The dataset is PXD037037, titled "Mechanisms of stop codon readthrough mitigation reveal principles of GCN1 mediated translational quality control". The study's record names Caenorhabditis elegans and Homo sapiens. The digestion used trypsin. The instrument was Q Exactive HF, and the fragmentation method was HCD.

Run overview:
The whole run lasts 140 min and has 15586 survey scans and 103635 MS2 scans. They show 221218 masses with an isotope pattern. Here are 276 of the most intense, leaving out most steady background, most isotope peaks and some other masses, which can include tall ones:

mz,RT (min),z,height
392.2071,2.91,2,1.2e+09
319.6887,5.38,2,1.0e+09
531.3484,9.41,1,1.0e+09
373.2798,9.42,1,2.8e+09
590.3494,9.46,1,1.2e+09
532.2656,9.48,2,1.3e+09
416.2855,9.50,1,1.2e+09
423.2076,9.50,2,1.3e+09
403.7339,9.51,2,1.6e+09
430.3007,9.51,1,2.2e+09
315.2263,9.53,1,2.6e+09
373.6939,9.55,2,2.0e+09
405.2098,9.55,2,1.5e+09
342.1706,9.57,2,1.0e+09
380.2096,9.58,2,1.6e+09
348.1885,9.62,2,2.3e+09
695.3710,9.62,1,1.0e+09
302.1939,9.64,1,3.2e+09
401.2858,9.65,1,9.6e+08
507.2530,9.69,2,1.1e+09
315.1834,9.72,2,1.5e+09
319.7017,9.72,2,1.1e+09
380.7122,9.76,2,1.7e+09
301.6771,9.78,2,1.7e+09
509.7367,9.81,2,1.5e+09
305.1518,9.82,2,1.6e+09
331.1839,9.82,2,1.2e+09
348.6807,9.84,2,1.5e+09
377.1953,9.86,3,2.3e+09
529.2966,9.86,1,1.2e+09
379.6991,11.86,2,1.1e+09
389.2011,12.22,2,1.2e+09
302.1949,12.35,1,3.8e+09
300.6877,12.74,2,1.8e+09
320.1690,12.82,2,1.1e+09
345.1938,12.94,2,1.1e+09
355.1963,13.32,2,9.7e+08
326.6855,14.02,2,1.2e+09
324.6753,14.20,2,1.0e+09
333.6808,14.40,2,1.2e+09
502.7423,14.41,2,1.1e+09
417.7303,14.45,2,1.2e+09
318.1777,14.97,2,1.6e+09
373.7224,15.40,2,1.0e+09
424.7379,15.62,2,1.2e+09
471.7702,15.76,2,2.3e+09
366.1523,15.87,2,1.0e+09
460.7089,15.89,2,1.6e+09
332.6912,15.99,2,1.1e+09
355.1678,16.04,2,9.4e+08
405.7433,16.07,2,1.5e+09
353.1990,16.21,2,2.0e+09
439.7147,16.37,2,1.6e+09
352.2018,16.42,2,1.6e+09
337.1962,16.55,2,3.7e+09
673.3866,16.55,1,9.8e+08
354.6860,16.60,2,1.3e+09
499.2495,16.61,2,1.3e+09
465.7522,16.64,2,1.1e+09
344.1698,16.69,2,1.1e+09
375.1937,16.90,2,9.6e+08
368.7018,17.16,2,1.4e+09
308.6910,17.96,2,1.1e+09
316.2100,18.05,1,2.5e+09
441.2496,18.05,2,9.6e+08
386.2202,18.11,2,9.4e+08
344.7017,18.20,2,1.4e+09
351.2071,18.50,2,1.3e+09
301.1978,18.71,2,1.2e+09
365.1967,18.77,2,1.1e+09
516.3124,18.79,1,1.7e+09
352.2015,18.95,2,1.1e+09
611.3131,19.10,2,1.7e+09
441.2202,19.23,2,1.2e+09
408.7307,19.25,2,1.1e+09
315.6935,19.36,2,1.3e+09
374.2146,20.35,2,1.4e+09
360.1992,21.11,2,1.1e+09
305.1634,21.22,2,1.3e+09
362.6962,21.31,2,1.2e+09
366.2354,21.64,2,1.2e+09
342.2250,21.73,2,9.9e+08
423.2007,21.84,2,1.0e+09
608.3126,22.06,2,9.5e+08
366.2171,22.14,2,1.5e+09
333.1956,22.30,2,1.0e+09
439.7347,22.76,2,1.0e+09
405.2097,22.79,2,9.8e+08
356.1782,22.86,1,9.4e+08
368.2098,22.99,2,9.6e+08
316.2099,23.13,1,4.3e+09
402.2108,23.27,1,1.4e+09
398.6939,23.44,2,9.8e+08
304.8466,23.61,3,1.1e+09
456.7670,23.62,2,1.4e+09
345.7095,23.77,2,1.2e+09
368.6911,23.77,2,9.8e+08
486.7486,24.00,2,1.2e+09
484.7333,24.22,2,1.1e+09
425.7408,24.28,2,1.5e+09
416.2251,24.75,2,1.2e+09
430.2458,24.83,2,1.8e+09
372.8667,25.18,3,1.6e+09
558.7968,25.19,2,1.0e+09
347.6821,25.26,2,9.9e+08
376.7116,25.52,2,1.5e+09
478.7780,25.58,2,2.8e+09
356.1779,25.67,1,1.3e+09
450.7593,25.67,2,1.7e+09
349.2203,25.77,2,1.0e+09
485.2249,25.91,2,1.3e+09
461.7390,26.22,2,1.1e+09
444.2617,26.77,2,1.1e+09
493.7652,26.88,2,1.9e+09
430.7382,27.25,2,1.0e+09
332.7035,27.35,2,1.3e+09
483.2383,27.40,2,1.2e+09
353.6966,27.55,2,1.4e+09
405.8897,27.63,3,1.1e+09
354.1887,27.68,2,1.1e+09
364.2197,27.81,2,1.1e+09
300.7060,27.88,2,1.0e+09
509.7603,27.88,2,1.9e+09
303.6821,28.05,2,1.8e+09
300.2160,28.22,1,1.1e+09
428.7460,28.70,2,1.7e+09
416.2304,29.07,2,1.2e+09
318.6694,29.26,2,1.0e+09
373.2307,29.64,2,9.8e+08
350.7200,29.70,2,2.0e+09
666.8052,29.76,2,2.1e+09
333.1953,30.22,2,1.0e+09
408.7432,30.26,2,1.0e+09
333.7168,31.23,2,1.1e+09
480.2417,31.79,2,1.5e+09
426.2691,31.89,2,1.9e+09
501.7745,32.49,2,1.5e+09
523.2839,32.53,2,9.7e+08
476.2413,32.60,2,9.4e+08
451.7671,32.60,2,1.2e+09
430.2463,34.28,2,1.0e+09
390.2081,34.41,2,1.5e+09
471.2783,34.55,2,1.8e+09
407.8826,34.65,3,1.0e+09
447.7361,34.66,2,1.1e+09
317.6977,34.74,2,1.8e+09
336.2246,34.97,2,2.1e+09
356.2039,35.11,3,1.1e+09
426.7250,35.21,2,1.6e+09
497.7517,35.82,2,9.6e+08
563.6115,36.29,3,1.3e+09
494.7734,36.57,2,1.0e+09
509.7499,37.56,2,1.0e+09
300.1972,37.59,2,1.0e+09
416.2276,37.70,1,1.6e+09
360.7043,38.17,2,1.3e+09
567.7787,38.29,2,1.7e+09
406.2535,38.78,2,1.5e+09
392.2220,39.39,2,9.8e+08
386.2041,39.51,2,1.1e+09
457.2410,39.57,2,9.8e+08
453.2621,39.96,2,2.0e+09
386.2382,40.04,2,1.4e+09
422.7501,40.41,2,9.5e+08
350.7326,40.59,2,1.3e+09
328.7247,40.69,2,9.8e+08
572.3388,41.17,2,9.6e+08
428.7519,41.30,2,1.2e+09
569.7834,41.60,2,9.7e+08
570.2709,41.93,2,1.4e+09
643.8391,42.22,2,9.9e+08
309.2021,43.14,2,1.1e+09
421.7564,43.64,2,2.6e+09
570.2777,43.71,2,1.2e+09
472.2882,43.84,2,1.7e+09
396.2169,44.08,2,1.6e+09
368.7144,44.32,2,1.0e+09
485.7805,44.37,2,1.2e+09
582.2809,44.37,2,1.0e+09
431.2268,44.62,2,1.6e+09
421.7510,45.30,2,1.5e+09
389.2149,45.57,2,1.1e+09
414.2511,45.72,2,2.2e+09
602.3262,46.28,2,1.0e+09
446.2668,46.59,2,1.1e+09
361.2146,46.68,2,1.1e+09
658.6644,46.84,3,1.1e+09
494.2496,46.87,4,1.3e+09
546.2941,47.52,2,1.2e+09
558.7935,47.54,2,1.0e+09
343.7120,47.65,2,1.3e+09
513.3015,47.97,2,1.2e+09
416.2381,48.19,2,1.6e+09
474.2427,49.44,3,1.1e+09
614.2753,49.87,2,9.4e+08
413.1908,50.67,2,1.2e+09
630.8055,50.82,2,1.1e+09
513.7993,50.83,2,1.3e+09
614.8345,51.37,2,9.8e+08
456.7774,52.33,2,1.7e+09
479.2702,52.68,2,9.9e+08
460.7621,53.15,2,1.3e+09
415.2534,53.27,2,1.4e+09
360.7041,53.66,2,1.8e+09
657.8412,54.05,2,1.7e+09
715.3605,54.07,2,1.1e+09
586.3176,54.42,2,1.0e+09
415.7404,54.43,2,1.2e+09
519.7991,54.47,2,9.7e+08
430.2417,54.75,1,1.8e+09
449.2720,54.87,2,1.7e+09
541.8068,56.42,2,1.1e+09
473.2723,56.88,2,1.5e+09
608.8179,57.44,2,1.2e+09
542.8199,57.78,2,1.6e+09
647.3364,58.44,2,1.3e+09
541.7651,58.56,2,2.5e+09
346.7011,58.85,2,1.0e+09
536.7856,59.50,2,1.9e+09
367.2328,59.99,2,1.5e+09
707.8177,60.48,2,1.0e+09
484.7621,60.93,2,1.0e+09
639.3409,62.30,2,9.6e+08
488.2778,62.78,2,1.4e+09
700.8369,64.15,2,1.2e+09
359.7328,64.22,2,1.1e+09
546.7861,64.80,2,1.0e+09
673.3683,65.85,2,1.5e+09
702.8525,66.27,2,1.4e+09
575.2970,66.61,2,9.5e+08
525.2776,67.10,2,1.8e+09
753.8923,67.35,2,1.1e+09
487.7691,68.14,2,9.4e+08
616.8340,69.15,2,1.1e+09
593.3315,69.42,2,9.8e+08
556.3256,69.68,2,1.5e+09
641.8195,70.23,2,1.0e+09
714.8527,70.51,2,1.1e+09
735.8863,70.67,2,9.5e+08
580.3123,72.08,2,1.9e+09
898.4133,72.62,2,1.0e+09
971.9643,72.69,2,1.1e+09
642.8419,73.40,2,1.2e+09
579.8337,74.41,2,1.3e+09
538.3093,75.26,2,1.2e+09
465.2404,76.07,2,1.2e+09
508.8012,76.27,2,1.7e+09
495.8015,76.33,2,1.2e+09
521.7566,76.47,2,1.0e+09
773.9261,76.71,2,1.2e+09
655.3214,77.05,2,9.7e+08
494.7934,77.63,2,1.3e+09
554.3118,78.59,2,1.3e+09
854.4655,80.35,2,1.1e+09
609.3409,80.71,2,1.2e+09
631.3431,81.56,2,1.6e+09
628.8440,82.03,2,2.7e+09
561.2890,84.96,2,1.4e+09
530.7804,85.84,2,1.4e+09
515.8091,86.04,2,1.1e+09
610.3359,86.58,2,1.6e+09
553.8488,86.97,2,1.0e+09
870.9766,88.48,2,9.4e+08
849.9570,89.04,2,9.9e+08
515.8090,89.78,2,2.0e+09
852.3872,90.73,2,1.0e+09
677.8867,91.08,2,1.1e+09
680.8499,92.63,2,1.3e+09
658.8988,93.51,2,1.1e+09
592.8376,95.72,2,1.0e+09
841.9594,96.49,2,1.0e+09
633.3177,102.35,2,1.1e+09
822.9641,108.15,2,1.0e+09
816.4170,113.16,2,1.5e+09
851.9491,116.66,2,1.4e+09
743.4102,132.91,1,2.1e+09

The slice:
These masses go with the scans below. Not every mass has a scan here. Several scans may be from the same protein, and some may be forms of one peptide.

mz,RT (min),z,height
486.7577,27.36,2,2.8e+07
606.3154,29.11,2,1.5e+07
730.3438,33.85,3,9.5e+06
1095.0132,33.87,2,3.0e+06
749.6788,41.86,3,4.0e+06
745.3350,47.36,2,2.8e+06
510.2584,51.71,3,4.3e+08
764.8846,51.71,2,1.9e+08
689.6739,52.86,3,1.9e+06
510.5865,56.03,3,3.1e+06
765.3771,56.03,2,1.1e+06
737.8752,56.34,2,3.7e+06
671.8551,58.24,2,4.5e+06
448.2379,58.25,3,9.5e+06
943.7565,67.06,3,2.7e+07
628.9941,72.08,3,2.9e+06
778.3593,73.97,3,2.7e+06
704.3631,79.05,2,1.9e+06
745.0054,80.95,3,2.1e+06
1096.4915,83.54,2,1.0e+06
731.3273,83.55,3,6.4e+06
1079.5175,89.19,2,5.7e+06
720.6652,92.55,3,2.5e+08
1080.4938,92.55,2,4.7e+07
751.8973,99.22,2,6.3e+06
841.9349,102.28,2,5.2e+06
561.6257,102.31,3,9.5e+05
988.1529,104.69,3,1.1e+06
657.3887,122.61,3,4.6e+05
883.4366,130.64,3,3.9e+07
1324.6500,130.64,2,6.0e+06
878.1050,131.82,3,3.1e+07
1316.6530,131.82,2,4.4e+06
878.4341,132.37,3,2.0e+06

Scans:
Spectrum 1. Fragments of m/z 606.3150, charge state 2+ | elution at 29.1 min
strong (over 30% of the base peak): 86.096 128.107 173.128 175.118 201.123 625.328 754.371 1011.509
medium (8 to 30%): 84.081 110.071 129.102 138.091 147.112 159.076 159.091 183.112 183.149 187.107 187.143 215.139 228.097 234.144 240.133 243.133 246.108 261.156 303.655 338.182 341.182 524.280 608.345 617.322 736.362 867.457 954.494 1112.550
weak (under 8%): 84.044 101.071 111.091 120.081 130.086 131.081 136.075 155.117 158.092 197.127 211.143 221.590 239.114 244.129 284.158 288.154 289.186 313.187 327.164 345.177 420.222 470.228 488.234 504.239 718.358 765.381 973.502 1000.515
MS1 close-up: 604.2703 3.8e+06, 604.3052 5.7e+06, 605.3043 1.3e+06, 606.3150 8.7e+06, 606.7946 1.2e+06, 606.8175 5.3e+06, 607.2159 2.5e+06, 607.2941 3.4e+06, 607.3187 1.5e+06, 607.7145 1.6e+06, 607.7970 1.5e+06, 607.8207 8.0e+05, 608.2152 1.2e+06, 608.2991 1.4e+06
Fragment matches:
173.128  a2+
1011.509  y8+
754.371  y5+
86.096  imm L/I
201.123  b2+
625.328  y4+
175.118  y1+
867.457  y6+
240.133  b3-H2O+
1112.550  y9+
246.108  internal TGS
183.112  b2-H2O+
338.182  y2+
954.494  y7+
524.280  y3+
228.097  internal TGS-H2O
159.076  internal TG
215.139  internal LE-CO
243.133  internal LE
736.362  y5-H2O+
84.044  imm E-H2O
327.164  b4-H2O+
136.075  imm Y
345.177  b4+
131.081  internal TG-CO
158.092  y1-NH3+
288.154  internal TK[Carboxymethyl]
Match: VTGSLETK[Carboxymethyl]YR (likely, 75%)

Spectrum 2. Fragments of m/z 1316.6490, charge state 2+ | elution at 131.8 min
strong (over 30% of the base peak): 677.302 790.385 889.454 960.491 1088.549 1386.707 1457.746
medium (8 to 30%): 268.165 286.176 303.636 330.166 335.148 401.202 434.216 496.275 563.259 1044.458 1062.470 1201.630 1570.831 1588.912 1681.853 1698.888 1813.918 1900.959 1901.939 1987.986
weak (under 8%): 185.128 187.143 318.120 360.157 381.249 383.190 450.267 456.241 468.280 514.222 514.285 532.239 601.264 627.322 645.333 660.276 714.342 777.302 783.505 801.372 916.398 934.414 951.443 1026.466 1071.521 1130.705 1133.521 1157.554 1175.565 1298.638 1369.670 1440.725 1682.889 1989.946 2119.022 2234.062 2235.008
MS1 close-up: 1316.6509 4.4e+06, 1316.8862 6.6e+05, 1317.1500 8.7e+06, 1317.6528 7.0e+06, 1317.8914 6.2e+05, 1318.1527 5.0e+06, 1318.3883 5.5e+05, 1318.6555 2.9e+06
Fragment matches:
1457.746  y13+
790.385  y6+
1386.707  y12+
677.302  y5+
960.491  y8+
1088.549  y9+
889.454  y7+
1201.630  y10+
1570.831  y14+
335.148  y2+
434.216  y3+
1987.986  y18+
330.166  internal TLD
286.176  b3+
268.165  b3-H2O+
563.259  y4+
1062.470  b10+
1900.959  y17+
1698.888  y15+
401.202  internal ATLD
496.275  b5-H2O+
1813.918  y16+
1044.458  b10-H2O+
1681.853  y15-NH3+
514.285  b5+
1071.521  y9-NH3+
1440.725  y13-NH3+
185.128  b2+
934.414  b9+
1157.554  b11-H2O+
1175.565  b11+
2119.022  y19+
360.157  internal LDM
627.322  b6-H2O+
2234.062  y20+
645.333  b6+
1298.638  y11-NH3+
801.372  b8-H2O+
660.276  y5-NH3+
714.342  b7-H2O+
381.249  b4-H2O+
916.398  b9-H2O+
456.241  internal VINE
318.120  y2-NH3+
Match: IATLDMSSDQIAANLQAVINEVC[Carbamidomethyl]R (near certain, 99%)

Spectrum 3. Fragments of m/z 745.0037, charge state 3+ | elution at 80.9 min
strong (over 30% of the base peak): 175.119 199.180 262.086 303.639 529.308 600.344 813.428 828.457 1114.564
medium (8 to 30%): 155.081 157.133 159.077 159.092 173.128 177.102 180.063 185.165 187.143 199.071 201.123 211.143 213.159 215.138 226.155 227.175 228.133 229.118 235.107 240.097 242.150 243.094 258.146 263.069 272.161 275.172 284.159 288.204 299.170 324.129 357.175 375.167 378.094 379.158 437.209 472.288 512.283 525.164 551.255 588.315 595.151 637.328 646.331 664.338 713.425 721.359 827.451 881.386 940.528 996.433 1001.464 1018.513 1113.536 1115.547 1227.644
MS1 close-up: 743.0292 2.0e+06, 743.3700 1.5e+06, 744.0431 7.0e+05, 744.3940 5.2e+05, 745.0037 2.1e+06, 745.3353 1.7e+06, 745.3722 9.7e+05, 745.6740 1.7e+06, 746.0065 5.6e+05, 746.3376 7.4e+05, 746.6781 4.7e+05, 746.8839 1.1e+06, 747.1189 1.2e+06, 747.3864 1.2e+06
Fragment matches:
600.344  y6+
529.308  y5+
828.457  y8+
175.119  y1+
551.255  b4+
713.425  y7+
472.288  y4+
324.129  b2+
357.175  internal DIAG
664.338  b5+
721.359  b6+
996.433  b8+
512.283  y5-NH3+
378.094  internal DM[Oxidation]D
437.209  b3+
228.133  y4-NH3++
646.331  b5-H2O+
242.150  internal IAG
525.164  internal DM[Oxidation]DF
881.386  b7+
288.204  y2+
Match: EH[Carbamidomethyl]INLGC[Carbamidomethyl]DM[Oxidation]DFDIAGPSIR (toss-up, 45%); alternatively [Carbamidomethyl]-EHINLGC[Carbamidomethyl]DM[Oxidation]DFDIAGPSIR (long shot, 20%); alternatively E[Carbamidomethyl]HINLGC[Carbamidomethyl]DM[Oxidation]DFDIAGPSIR (long shot, 5%)

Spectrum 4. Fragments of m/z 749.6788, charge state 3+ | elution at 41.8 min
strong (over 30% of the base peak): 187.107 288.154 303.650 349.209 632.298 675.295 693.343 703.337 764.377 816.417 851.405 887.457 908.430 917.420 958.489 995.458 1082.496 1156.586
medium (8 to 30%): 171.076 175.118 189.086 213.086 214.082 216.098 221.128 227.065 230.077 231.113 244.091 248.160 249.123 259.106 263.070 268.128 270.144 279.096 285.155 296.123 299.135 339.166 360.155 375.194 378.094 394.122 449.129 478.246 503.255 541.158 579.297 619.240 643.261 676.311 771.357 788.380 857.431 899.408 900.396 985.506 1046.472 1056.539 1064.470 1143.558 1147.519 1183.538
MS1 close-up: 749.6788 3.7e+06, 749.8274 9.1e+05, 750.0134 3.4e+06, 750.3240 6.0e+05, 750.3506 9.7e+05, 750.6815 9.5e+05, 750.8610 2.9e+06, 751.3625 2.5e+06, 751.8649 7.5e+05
Fragment matches:
908.430  y9+
995.458  y10+
1082.496  y11+
917.420  b8+
349.209  y3+
764.377  y7+
288.154  b2+
851.405  y8+
675.295  b6+
693.343  y6+
788.380  b7+
244.091  internal EN
249.123  internal FT
579.297  y5+
1064.470  b9+
171.076  internal TS-H2O
375.194  b3+
1183.538  y12+
189.086  internal TS
231.113  y4-NH3++
478.246  y4+
285.155  internal NGL
1046.472  b9-H2O+
248.160  y2+
899.408  b8-H2O+
771.357  b7-NH3+
221.128  internal FT-CO
270.144  b2-H2O+
216.098  internal NT
900.396  b8-NH3+
676.311  y6-NH3+
1147.519  b10-H2O+
Match: TK[Carboxymethyl]SENGLEFTSSGSANTETTK (likely, 70%)

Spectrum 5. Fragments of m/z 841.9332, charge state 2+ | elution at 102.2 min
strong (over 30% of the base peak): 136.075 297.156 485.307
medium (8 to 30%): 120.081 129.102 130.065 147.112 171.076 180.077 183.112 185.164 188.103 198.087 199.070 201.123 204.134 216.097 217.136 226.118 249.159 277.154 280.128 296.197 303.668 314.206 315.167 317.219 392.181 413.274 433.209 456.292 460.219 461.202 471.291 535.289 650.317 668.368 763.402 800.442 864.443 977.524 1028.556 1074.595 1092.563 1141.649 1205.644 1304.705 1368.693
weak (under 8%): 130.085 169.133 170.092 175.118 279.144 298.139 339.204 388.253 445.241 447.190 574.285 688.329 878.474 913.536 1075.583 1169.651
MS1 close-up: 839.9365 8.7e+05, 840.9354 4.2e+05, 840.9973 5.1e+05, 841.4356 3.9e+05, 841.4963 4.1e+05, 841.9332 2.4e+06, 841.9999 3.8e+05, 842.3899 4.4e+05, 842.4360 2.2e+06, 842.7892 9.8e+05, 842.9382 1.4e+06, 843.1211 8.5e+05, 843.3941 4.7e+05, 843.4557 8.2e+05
Fragment matches:
136.075  imm Y
297.156  b3-H2O+
315.167  b3+
216.097  b2+
198.087  b2-H2O+
204.134  y2+
1092.563  y10+
249.159  internal YL-CO
864.443  y8+
392.181  internal YLD
129.102  y1-H2O+
1028.556  y10-CH4SO+
147.112  y1+
1205.644  y11+
763.402  y7+
461.202  b4-NH3+
277.154  internal YL
650.317  y6+
535.289  y5+
1141.649  y11-CH4SO+
471.291  y5-CH4SO+
188.103  a2+
1304.705  y12-CH4SO+
1368.693  y12+
317.219  y3+
199.070  b2-NH3+
460.219  b4-H2O+
977.524  y9+
130.085  y1-NH3+
688.329  b6-H2O+
388.253  y4+
447.190  internal LDM[Oxidation]A
298.139  b3-NH3+
574.285  b5-NH3+
913.536  y9-CH4SO+
Match: QSVYLDLTLDM[Oxidation]ALGK (near certain, 99%)

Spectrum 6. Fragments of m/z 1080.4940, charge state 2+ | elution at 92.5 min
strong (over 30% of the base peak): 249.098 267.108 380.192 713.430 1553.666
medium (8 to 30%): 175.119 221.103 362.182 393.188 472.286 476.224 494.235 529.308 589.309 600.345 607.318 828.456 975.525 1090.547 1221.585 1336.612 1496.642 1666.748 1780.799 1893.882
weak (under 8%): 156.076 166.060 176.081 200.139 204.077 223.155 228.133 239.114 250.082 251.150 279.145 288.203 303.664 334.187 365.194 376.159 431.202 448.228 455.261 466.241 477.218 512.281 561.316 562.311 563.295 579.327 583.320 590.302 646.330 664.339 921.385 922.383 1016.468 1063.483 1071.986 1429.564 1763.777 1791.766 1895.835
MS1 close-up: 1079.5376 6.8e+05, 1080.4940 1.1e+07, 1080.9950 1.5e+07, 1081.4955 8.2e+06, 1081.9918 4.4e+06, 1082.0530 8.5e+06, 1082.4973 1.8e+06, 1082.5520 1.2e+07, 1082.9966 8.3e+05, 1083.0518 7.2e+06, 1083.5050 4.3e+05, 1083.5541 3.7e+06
Fragment matches:
267.108  b2+
249.098  b2-H2O+
1553.666  y14+
380.192  b3+
713.430  y7+
975.525  y9+
1780.799  y16+
476.224  b4-H2O+
529.308  y5+
494.235  b4+
600.345  y6+
362.182  b3-H2O+
1221.585  y11+
1666.748  y15+
607.318  b5+
175.119  y1+
1893.882  y17+
472.286  y4+
1496.642  y13+
1090.547  y10+
1336.612  y12+
589.309  b5-H2O+
828.456  y8+
1763.777  y16-NH3+
579.327  a5+
228.133  internal IN
251.150  internal HI
239.114  a2+
1071.986  precursor-NH3++
512.281  y5-NH3+
223.155  internal HI-CO
365.194  internal HIN
664.339  b6+
288.203  y2+
200.139  internal IN-CO
646.330  b6-H2O+
922.383  b8-H2O+ isotope
921.385  b8-H2O+
466.241  a4+
583.320  y6-NH3+
455.261  y4-NH3+
Match: EHINLGC[Carbamidomethyl]DMDFDIAGPSIR (near certain, 99%)

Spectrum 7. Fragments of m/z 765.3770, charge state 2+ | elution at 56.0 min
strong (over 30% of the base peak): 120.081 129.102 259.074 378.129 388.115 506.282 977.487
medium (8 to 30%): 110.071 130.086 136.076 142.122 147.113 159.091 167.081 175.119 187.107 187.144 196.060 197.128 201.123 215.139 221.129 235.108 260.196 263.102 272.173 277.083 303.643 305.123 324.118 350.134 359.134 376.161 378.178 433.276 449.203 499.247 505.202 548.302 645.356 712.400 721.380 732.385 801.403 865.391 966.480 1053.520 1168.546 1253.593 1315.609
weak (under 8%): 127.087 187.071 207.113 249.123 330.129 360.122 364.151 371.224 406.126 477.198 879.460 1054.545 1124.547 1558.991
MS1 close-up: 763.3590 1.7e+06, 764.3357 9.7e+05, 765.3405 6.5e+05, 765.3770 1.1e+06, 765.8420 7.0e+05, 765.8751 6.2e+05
Fragment matches:
120.081  imm F
129.102  y1-H2O+
645.356  y6+
187.144  a2+
147.113  y1+
433.276  y4+
215.139  b2+
1053.520  y10+
1168.546  y11+
130.086  y1-NH3+
548.302  y5+
732.385  y7+
499.247  internal PN[Deamidated]TGK
350.134  internal FDS
1315.609  y12+
966.480  y9+
197.128  b2-H2O+
879.460  y8+
364.151  internal TFD
Match: LTFDSSFSPN[Deamidated]TGKK (near certain, 99%)

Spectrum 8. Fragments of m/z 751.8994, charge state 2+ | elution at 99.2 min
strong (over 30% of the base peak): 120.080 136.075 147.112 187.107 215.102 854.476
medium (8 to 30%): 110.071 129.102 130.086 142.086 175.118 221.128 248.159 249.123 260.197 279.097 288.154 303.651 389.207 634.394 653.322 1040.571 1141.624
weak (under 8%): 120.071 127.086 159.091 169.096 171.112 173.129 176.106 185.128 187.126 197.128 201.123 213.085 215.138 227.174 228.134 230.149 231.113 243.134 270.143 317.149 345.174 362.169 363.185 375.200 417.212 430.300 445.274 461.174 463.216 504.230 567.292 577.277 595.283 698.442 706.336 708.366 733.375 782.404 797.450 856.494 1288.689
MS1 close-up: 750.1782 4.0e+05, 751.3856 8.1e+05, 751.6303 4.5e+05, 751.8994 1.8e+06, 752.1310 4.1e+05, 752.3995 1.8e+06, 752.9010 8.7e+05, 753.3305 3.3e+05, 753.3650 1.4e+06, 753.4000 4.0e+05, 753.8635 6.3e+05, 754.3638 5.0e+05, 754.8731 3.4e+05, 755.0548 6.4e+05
Fragment matches:
187.107  a2+
120.080  imm F
854.476  y8+
136.075  imm Y
147.112  y1+
215.102  b2+
129.102  y1-H2O+
130.086  y1-NH3+
260.197  y2+
1040.571  y9+
288.154  internal TK[Carboxymethyl]
1141.624  y10+
221.128  internal FT-CO
634.394  y6+
249.123  internal FT
430.300  y4+
797.450  y7+
362.169  b3+
270.143  internal TK[Carboxymethyl]-H2O
227.174  internal LI
1288.689  y11+
345.174  internal TK[Carboxymethyl]G
231.113  internal FT-H2O
463.216  b4+
171.112  internal GL
706.336  b6+
375.200  internal GFGL
Match: DVFTK[Carboxymethyl]GYGFGLIK (likely, 75%)

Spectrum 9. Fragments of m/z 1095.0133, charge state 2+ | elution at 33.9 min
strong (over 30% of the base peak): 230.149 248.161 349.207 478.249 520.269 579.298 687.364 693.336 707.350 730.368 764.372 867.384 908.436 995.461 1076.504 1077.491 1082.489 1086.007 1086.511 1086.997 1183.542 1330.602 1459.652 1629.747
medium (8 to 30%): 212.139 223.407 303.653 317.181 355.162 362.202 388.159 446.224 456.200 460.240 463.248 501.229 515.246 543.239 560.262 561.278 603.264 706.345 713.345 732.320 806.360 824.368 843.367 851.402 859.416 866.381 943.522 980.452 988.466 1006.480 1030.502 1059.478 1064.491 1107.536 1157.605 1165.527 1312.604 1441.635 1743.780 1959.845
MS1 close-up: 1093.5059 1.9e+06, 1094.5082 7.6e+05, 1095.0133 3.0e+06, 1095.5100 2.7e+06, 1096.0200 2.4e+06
Fragment matches:
1183.542  y12+
1459.652  y14+
1330.602  y13+
1086.511  precursor-NH3++
1082.489  y11+
349.207  y3+
230.149  b2+
995.461  y10+
908.436  y9+
248.161  y2+
579.298  y5+
1086.007  precursor-H2O++
1629.747  y16+
693.336  y6+
764.372  y7+
478.249  y4+
730.368  b7+
859.416  b8+
212.139  b2-H2O+
1959.845  y19+
1743.780  y17+
1006.480  b9+
713.345  b7-NH3+
1064.491  y11-H2O+
560.262  b5+
446.224  b4+
851.402  y8+
1312.604  y13-H2O+
1441.635  y14-H2O+
317.181  b3+
460.240  y4-H2O+
1165.527  y12-H2O+
980.452  y19++
988.466  b9-H2O+
1107.536  b10+
543.239  b5-NH3+
561.278  y5-H2O+
Match: TKSENGLEFTSSGSANTETTK (near certain, 99%)

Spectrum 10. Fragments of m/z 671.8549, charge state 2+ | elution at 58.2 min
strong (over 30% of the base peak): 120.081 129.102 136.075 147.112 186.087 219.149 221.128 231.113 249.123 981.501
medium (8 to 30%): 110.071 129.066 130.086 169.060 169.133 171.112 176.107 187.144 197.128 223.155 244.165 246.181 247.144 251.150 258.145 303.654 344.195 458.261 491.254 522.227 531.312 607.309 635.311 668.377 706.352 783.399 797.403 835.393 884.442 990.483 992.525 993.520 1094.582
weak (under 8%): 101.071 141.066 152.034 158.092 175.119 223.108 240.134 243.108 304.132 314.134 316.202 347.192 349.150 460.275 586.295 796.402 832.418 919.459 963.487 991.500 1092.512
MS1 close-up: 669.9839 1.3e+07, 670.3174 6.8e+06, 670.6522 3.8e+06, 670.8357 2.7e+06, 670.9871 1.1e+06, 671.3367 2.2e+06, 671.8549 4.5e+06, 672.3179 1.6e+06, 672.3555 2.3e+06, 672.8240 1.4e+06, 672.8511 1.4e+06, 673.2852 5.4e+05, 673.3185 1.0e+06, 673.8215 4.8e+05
Fragment matches:
120.081  imm F
231.113  b2-H2O+
981.501  y9+
249.123  b2+
221.128  a2+
129.102  y1-H2O+
147.112  y1+
110.071  imm H
522.227  internal PTDHA
491.254  y9++
130.086  y1-NH3+
668.377  y6+
344.195  b3-H2O+
635.311  internal PTDHAL
884.442  y8+
531.312  y5+
783.399  y7+
258.145  y2-H2O+
1094.582  y10+
347.192  y3+
460.275  y4+
963.487  y9-H2O+
314.134  internal PTD
Match: FTLPTDHALAEK (near certain, 99%)

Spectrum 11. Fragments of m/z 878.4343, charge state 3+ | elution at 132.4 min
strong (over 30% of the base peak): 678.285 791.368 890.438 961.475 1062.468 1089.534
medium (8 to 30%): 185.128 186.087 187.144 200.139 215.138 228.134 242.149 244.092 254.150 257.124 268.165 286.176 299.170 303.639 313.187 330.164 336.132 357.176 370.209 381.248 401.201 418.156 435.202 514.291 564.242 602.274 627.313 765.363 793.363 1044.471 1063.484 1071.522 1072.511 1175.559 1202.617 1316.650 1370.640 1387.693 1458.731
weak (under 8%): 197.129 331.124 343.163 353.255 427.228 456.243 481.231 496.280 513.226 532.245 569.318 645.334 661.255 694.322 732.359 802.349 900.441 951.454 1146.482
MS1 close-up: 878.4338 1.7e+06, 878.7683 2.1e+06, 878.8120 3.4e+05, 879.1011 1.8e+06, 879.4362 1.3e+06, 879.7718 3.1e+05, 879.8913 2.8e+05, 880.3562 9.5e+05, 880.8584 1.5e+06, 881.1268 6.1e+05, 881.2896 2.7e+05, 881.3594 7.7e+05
Fragment matches:
961.475  y8+
1089.534  y9+
791.368  y6+
890.438  y7+
678.285  y5+
1062.468  b10+
286.176  b3+
185.128  b2+
1072.511  y9-NH3+
268.165  b3-H2O+
1316.650  y11+
242.149  internal QI
1044.471  b10-H2O+
244.092  internal DQ
200.139  internal NL-CO
1202.617  y10+
299.170  internal ANL
187.144  internal TL-CO
330.164  internal TLD
1458.731  y13+
186.087  internal AN
257.124  internal AAN
228.134  internal NL
627.313  b6-H2O+
1175.559  b11+
1387.693  y12+
370.209  internal IAAN
1071.522  y9-H2O+
357.176  internal DQI
401.201  internal ATLD
514.291  b5+
418.156  internal SSDQ
215.138  internal TL
381.248  b4-H2O+
313.187  internal QIA
732.359  b7+
661.255  y5-NH3+
496.280  b5-H2O+
427.228  internal ANLQ
331.124  internal SDQ
197.129  internal TL-H2O
Match: IATLDMSSDQIAANLQAVIN[Deamidated]EVC[Carbamidomethyl]R (toss-up, 40%)

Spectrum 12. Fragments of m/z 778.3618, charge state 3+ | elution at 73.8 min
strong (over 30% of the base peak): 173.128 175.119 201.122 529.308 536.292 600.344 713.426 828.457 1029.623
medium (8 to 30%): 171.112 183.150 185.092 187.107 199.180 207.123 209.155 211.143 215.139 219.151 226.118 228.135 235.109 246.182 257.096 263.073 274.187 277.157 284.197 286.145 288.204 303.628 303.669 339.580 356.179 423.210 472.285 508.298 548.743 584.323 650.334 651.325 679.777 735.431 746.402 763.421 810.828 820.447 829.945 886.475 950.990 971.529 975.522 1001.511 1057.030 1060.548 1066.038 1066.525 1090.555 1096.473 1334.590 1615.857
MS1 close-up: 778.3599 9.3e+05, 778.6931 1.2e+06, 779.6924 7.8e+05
Fragment matches: none
Match: unknown

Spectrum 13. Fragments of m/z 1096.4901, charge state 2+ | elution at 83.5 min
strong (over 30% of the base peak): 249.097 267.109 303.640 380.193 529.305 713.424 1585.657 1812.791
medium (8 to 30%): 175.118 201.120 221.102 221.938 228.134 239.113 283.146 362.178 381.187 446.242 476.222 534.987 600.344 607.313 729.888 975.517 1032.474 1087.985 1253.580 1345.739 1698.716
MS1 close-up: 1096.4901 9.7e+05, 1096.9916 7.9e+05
Relative to scan 6, the neutral mass is about 31.99 Da heavier. Shared peaks include that scan's b2+, b3+, b5+, y1+, y5+, y6+, y7+ and y9+. Moved by the same mass: scan 6's y11+ to 1253.580, y14+ to 1585.657, y15+ to 1698.716, y16+ to 1812.791.
Fragment matches:
249.097  b2-H2O+
267.109  b2+
1585.657  y14+
380.193  b3+
713.424  y7+
1812.791  y16+
529.305  y5+
175.118  y1+
476.222  b4-H2O+
1698.716  y15+
607.313  b5+
1253.580  y11+
600.344  y6+
975.517  y9+
362.178  b3-H2O+
239.113  a2+
1087.985  precursor-NH3++
228.134  internal IN
Match: EHINLGC[Carbamidomethyl]DM[Dioxidation]DFDIAGPSIR (very likely, 90%)

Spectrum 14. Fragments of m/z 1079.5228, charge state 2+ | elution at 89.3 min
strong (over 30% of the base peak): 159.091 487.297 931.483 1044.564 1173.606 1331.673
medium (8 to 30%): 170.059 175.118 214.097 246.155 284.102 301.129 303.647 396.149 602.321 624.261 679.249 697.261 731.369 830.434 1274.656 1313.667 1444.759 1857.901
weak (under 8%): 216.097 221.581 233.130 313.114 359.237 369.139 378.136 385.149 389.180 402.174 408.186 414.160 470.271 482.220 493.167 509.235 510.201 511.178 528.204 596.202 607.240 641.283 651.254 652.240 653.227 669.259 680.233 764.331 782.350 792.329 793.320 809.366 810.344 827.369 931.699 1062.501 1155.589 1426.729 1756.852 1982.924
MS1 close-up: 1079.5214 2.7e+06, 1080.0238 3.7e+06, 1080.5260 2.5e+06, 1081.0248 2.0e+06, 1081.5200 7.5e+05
Fragment matches:
1331.673  y12+
931.483  y8+
487.297  y4+
159.091  imm W
1044.564  y9+
1173.606  y10+
731.369  y6+
1274.656  y11+
1444.759  y13+
284.102  b2-NH3+
175.118  y1+
830.434  y7+
602.321  y5+
1313.667  y12-H2O+
1857.901  y17+
246.155  y2+
301.129  b2+
697.261  b6-NH3+
414.160  internal TD[Dehydrated]NT
1756.852  y16+
1155.589  y10-H2O+
596.202  b5-NH3+
359.237  y3+
810.344  b7-NH3+
313.114  internal NTD[Dehydrated]
216.097  internal NT
470.271  y4-NH3+
385.149  b3-NH3+
402.174  b3+
1426.729  y13-H2O+
827.369  b7+
Match: WNTD[Dehydrated]NTLGTEITVEDQLAR (very likely, 85%)

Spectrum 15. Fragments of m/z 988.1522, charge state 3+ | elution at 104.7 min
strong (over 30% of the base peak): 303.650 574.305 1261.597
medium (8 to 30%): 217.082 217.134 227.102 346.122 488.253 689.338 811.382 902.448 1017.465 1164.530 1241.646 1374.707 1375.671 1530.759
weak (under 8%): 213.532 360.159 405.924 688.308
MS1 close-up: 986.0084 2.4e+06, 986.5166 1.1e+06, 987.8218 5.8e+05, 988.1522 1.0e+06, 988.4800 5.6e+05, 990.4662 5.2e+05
Fragment matches:
1261.597  y11+
574.305  y5+
902.448  y8+
689.338  y6+
1164.530  y10+
217.082  internal SE
346.122  internal SEE
1241.646  b11+
1017.465  y9+
1374.707  y12+
227.102  internal PE
Match: GQKPELQM[Oxidation]LTVSEELPFDNVDGGVWR with an M+2 precursor (very likely, 90%)

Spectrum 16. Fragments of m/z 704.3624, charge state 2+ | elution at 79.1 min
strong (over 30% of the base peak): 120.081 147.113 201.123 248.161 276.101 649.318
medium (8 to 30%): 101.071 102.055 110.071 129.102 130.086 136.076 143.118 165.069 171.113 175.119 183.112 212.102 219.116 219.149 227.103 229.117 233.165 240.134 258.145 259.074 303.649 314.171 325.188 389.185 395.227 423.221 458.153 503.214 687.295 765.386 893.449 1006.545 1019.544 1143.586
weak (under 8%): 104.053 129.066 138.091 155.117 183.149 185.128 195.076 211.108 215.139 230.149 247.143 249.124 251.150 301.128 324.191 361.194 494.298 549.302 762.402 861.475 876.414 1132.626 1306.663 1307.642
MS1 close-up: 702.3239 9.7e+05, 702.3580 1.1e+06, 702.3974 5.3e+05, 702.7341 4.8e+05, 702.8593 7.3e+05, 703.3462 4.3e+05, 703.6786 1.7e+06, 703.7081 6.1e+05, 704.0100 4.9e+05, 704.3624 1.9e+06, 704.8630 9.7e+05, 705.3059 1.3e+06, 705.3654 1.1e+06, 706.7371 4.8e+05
Fragment matches:
120.081  imm F
649.318  y5+
147.113  y1+
276.101  b2+
129.102  y1-H2O+
130.086  y1-NH3+
101.071  imm Q
259.074  b2-NH3+
1019.544  y9+
102.055  imm E
389.185  b3+
423.221  y3+
258.145  y2-H2O+
325.188  b3-CH4SO+
212.102  b2-CH4SO+
503.214  internal PEFE
762.402  y6+
1132.626  y10+
104.053  imm M
361.194  a3+
861.475  y7+
Match: M[Oxidation]QLGTVLPEFEK (near certain, 99%)

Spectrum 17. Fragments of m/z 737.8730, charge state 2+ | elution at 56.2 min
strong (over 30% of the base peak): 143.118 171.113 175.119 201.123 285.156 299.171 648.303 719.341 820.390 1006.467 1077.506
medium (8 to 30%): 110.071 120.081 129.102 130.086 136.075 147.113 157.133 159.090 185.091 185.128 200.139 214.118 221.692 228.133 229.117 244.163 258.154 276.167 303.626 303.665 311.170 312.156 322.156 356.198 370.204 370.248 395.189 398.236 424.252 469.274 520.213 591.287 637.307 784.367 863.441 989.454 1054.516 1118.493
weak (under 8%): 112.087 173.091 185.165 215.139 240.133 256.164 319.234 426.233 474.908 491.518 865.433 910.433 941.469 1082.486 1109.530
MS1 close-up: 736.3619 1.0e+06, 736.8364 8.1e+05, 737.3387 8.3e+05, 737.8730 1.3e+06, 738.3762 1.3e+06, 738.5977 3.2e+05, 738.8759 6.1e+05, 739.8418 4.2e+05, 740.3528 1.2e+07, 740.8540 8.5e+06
Fragment matches:
285.156  b3+
1006.467  y9+
820.390  y8+
1077.506  y10+
719.341  y7+
648.303  y6+
171.113  b2+
143.118  a2+
175.119  y1+
299.171  internal NLA
228.133  internal NL
398.236  b4+
200.139  internal NL-CO
185.128  internal LA
157.133  internal LA-CO
469.274  b5+
159.090  imm W
591.287  y5+
258.154  y2-H2O+
276.167  y2+
214.118  internal VN
173.091  internal TA
112.087  imm R-NH3
Match: AVNLAWTAGNSNTR (near certain, 99%)

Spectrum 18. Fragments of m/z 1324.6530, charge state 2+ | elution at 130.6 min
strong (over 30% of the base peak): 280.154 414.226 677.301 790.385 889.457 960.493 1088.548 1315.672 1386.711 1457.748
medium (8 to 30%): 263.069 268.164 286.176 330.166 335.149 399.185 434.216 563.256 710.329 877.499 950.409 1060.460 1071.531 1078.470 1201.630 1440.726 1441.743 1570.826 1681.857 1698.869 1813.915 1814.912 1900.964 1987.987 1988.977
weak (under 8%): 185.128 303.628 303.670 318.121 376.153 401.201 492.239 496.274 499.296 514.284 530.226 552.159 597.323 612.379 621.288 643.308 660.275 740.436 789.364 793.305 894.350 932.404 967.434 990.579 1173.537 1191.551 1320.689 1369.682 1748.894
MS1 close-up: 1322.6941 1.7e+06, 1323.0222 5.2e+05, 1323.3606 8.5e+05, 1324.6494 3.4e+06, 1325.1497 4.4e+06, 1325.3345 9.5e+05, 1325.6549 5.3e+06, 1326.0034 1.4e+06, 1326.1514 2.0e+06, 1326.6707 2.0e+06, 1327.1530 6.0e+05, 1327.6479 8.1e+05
Against scan 2, this peptide measures about 16.01 Da heavier. Recurring here: scan 2's y9+, y10+, y12+, y13+, y14+, y16+, y17+ and y18+. Shifted by that mass: that scan's b9+ to 950.409, b10+ to 1078.470, b11+ to 1191.551.
Fragment matches:
1457.748  y13+
790.385  y6+
677.301  y5+
1386.711  y12+
960.493  y8+
1315.672  y11+
889.457  y7+
1088.548  y9+
1201.630  y10+
335.149  y2+
1570.826  y14+
434.216  y3+
563.256  y4+
268.164  b3-H2O+
1078.470  b10+
1988.977  y18+ isotope
286.176  b3+
1814.912  y16+ isotope
1060.460  b10-H2O+
1900.964  y17+
1987.987  y18+
1813.915  y16+
1681.857  y15-NH3+
1440.726  y13-NH3+
263.069  internal DM[Oxidation]
950.409  b9+
330.166  internal TLD
1071.531  y9-NH3+
1191.551  b11+
496.274  b5-H2O+
185.128  b2+
318.121  y2-NH3+
932.404  b9-H2O+
376.153  internal LDM[Oxidation]
660.275  y5-NH3+
1173.537  b11-H2O+
643.308  b6-H2O+
1369.682  y12-NH3+
401.201  internal ATLD
597.323  b6-CH4SO+
514.284  b5+
Match: IATLDM[Oxidation]SSDQIAANLQAVINEVC[Carbamidomethyl]R (near certain, 99%)

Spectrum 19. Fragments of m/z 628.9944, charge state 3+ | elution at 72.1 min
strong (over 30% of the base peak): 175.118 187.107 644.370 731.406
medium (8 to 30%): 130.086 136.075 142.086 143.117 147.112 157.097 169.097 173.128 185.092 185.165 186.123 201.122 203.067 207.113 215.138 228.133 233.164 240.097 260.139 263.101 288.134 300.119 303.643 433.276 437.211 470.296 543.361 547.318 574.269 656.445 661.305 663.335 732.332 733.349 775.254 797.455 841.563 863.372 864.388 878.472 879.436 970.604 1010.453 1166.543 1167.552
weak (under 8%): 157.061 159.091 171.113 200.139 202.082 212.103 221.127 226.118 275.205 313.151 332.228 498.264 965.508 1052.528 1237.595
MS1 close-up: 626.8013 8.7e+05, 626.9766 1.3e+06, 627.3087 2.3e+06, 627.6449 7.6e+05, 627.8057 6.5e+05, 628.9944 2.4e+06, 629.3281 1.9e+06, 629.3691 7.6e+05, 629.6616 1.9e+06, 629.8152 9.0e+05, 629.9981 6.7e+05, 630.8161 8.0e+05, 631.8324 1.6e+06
Fragment matches:
644.370  y6+
731.406  y7+
147.112  y1+
143.117  a2+
878.472  y8+
130.086  y1-NH3+
1167.552  y11+
470.296  b4+
433.276  y4+
547.318  y5+
965.508  y9+
498.264  internal PNTGK
313.151  internal PNT
171.113  b2+
332.228  y3+
275.205  y2+
1052.528  y10+
Match: GLK[Carboxymethyl]LTFDSSFSPNTGKK (likely, 75%)

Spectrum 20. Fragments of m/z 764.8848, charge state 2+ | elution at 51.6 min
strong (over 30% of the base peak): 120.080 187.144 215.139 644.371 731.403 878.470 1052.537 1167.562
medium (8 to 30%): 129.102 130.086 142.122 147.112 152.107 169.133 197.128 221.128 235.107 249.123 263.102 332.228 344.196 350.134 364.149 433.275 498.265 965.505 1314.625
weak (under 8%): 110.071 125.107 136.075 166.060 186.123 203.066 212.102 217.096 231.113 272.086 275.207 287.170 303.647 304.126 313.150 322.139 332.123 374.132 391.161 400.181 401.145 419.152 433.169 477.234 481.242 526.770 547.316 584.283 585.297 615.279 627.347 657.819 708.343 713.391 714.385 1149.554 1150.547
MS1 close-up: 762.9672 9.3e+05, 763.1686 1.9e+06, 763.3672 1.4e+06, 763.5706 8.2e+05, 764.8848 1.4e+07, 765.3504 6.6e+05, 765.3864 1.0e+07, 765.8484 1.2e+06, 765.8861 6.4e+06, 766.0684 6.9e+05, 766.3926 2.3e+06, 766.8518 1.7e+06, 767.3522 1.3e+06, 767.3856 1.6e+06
Relative to scan 7, this peptide measures about 0.98 Da lighter. The peaks in common include scan 7's b2+, y1+ and y4+. Moved by the same mass: that scan's y5+ to 547.316, y6+ to 644.371, y7+ to 731.403, y8+ to 878.470, y9+ to 965.505.
Fragment matches:
120.080  imm F
644.371  y6+
187.144  a2+
731.403  y7+
215.139  b2+
1052.537  y10+
1167.562  y11+
878.470  y8+
221.128  internal TF-CO
965.505  y9+
1314.625  y12+
263.102  internal FD
197.128  b2-H2O+
498.265  internal PNTGK
129.102  y1-H2O+
364.149  internal TFD
147.112  y1+
249.123  internal TF
235.107  internal SF
344.196  b3-H2O+
332.228  y3+
433.275  y4+
350.134  internal FDS
130.086  y1-NH3+
526.770  y10++
708.343  y13++
477.234  b4+
657.819  y12++
186.123  internal GK
212.102  internal PN
203.066  internal DS
1149.554  y11-H2O+
313.150  internal PNT
304.126  internal SSF-H2O
547.316  y5+
332.123  internal FDS-H2O
713.391  y7-H2O+
217.096  internal SF-H2O
627.347  y6-NH3+
287.170  internal TGK
275.207  y2+
584.283  y11++
400.181  internal SPNT
231.113  internal TF-H2O
322.139  internal SSF
Match: LTFDSSFSPNTGKK (near certain, 99%)

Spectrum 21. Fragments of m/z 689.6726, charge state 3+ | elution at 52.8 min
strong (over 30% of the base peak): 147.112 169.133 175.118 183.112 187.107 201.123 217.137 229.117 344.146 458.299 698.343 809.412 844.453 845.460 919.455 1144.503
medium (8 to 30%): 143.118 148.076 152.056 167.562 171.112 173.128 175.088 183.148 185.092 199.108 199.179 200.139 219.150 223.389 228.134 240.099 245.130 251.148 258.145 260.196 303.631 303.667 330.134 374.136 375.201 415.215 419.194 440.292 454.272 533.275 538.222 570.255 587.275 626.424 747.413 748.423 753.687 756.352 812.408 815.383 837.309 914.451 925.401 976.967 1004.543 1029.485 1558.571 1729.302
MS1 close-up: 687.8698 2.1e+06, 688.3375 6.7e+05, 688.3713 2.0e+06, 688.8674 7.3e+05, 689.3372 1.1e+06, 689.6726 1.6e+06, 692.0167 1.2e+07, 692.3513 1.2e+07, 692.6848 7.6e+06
Fragment matches:
809.412  y7+
344.146  b3+
147.112  y1+
201.123  a2+
229.117  b2+
919.455  y16++
698.343  y12++
260.196  y2+
976.967  y17++
415.215  internal VIDS
914.451  b8+
812.408  y14++
454.272  y4+
Match: IDDVIDSRVEDPEEGHLK with an M+1 precursor (near certain, 99%)

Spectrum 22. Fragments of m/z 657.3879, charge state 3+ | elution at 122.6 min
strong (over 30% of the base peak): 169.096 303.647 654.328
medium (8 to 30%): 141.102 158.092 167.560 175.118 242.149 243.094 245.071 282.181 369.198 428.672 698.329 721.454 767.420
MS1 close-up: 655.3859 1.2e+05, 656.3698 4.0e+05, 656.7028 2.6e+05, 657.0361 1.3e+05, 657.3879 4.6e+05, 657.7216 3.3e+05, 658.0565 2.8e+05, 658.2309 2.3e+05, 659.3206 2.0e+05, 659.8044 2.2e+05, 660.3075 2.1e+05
Fragment matches:
654.328  y6+
169.096  internal PA
282.181  b3+
767.420  y7+
721.454  b8+
141.102  internal PA-CO
369.198  y3+
242.149  internal LQ
175.118  y1+
158.092  y1-NH3+
Match: LPALGLGVLQLQLGLDGHR (very likely, 90%)

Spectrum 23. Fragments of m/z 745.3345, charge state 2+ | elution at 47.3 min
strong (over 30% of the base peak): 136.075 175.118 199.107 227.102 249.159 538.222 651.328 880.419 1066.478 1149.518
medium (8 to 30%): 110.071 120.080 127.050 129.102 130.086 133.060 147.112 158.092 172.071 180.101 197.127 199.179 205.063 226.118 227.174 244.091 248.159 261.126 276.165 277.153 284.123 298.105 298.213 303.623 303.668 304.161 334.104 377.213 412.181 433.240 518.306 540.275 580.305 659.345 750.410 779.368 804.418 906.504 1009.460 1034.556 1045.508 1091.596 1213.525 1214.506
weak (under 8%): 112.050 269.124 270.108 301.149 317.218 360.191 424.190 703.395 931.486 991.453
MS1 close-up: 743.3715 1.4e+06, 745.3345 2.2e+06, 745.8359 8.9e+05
Fragment matches:
136.075  imm Y
249.159  a2+
1066.478  y9+
880.419  y7+
1149.518  y10-CH4SO+
175.118  y1+
277.153  b2+
779.368  y6+
377.213  y3+
1009.460  y8+
334.104  internal M[Oxidation]GE
1214.506  b10+
1213.525  y10+
158.092  y1-NH3+
276.165  y2+
424.190  b3+
991.453  y8-H2O+
360.191  y3-NH3+
Match: YLM[Oxidation]GETQ[Deamidated]LC[Carbamidomethyl]TTR (very likely, 95%)

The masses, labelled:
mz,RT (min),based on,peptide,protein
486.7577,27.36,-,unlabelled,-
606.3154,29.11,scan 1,VTGSLETK[Carboxymethyl]YR (uncertain),"VDAC1, if the peptide is right"
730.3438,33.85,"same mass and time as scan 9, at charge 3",TKSENGLEFTSSGSANTETTK,VDAC1
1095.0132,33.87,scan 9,TKSENGLEFTSSGSANTETTK,VDAC1
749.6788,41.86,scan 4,TK[Carboxymethyl]SENGLEFTSSGSANTETTK (uncertain),"VDAC1, if the peptide is right"
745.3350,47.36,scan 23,YLM[Oxidation]GETQ[Deamidated]LC[Carbamidomethyl]TTR,UTP23
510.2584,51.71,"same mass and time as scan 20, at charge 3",LTFDSSFSPNTGKK,VDAC1
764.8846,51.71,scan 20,LTFDSSFSPNTGKK,VDAC1
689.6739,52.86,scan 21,IDDVIDSRVEDPEEGHLK with an M+1 precursor,GALNT11
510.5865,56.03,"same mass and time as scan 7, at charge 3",LTFDSSFSPN[Deamidated]TGKK,VDAC1
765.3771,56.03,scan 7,LTFDSSFSPN[Deamidated]TGKK,VDAC1
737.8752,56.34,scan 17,AVNLAWTAGNSNTR,VDAC1
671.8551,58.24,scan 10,FTLPTDHALAEK,STEAP3
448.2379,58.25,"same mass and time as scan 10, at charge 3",FTLPTDHALAEK,STEAP3
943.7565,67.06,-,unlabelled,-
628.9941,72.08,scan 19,GLK[Carboxymethyl]LTFDSSFSPNTGKK (uncertain),"VDAC1, if the peptide is right"
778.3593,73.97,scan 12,unlabelled,-
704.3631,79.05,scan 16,M[Oxidation]QLGTVLPEFEK,SLC25A16
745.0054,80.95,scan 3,EH[Carbamidomethyl]INLGC[Carbamidomethyl]DM[Oxidation]DFDIAGPSIR (only a guess),"VDAC1, if the peptide is right"
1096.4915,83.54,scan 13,EHINLGC[Carbamidomethyl]DM[Dioxidation]DFDIAGPSIR,VDAC1
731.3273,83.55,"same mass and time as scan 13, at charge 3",EHINLGC[Carbamidomethyl]DM[Dioxidation]DFDIAGPSIR,VDAC1
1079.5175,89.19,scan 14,WNTD[Dehydrated]NTLGTEITVEDQLAR,VDAC1
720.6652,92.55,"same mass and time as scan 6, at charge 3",EHINLGC[Carbamidomethyl]DMDFDIAGPSIR,VDAC1
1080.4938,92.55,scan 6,EHINLGC[Carbamidomethyl]DMDFDIAGPSIR,VDAC1
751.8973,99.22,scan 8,DVFTK[Carboxymethyl]GYGFGLIK (uncertain),"VDAC1, if the peptide is right"
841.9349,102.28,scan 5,QSVYLDLTLDM[Oxidation]ALGK,MRPL1
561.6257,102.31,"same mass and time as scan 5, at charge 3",QSVYLDLTLDM[Oxidation]ALGK,MRPL1
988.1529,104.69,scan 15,GQKPELQM[Oxidation]LTVSEELPFDNVDGGVWR with an M+2 precursor,MAN2A2
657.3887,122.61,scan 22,LPALGLGVLQLQLGLDGHR,MAN2A2
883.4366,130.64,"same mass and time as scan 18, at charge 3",IATLDM[Oxidation]SSDQIAANLQAVINEVC[Carbamidomethyl]R,MRPL1
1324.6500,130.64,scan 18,IATLDM[Oxidation]SSDQIAANLQAVINEVC[Carbamidomethyl]R,MRPL1
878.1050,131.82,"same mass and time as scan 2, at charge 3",IATLDMSSDQIAANLQAVINEVC[Carbamidomethyl]R,MRPL1
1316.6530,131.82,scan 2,IATLDMSSDQIAANLQAVINEVC[Carbamidomethyl]R,MRPL1
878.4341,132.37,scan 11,IATLDMSSDQIAANLQAVIN[Deamidated]EVC[Carbamidomethyl]R (only a guess),"MRPL1, if the peptide is right"

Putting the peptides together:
- Scans 2, 5 and 18: 2 peptides of Large ribosomal subunit protein uL1m (MRPL1, Q9BYD6, Homo sapiens). These scans cover residues 119-133 and 257-280 of its 325 residues. Scan 11 may belong here too.
- Scans 6, 7, 9, 13, 14, 17 and 20: 5 peptides of Non-selective voltage-gated ion channel VDAC1 (VDAC1, P21796, Homo sapiens). These scans cover residues 33-53, 75-93, 97-110, 121-139 and 205-218 of its 283 residues. Scans 1, 3, 4, 8 and 19 may belong here too.
- Scans 15 and 22: 2 peptides of Alpha-mannosidase 2x (MAN2A2, P49641, Homo sapiens). These scans cover residues 124-149 and 710-728 of its 1150 residues.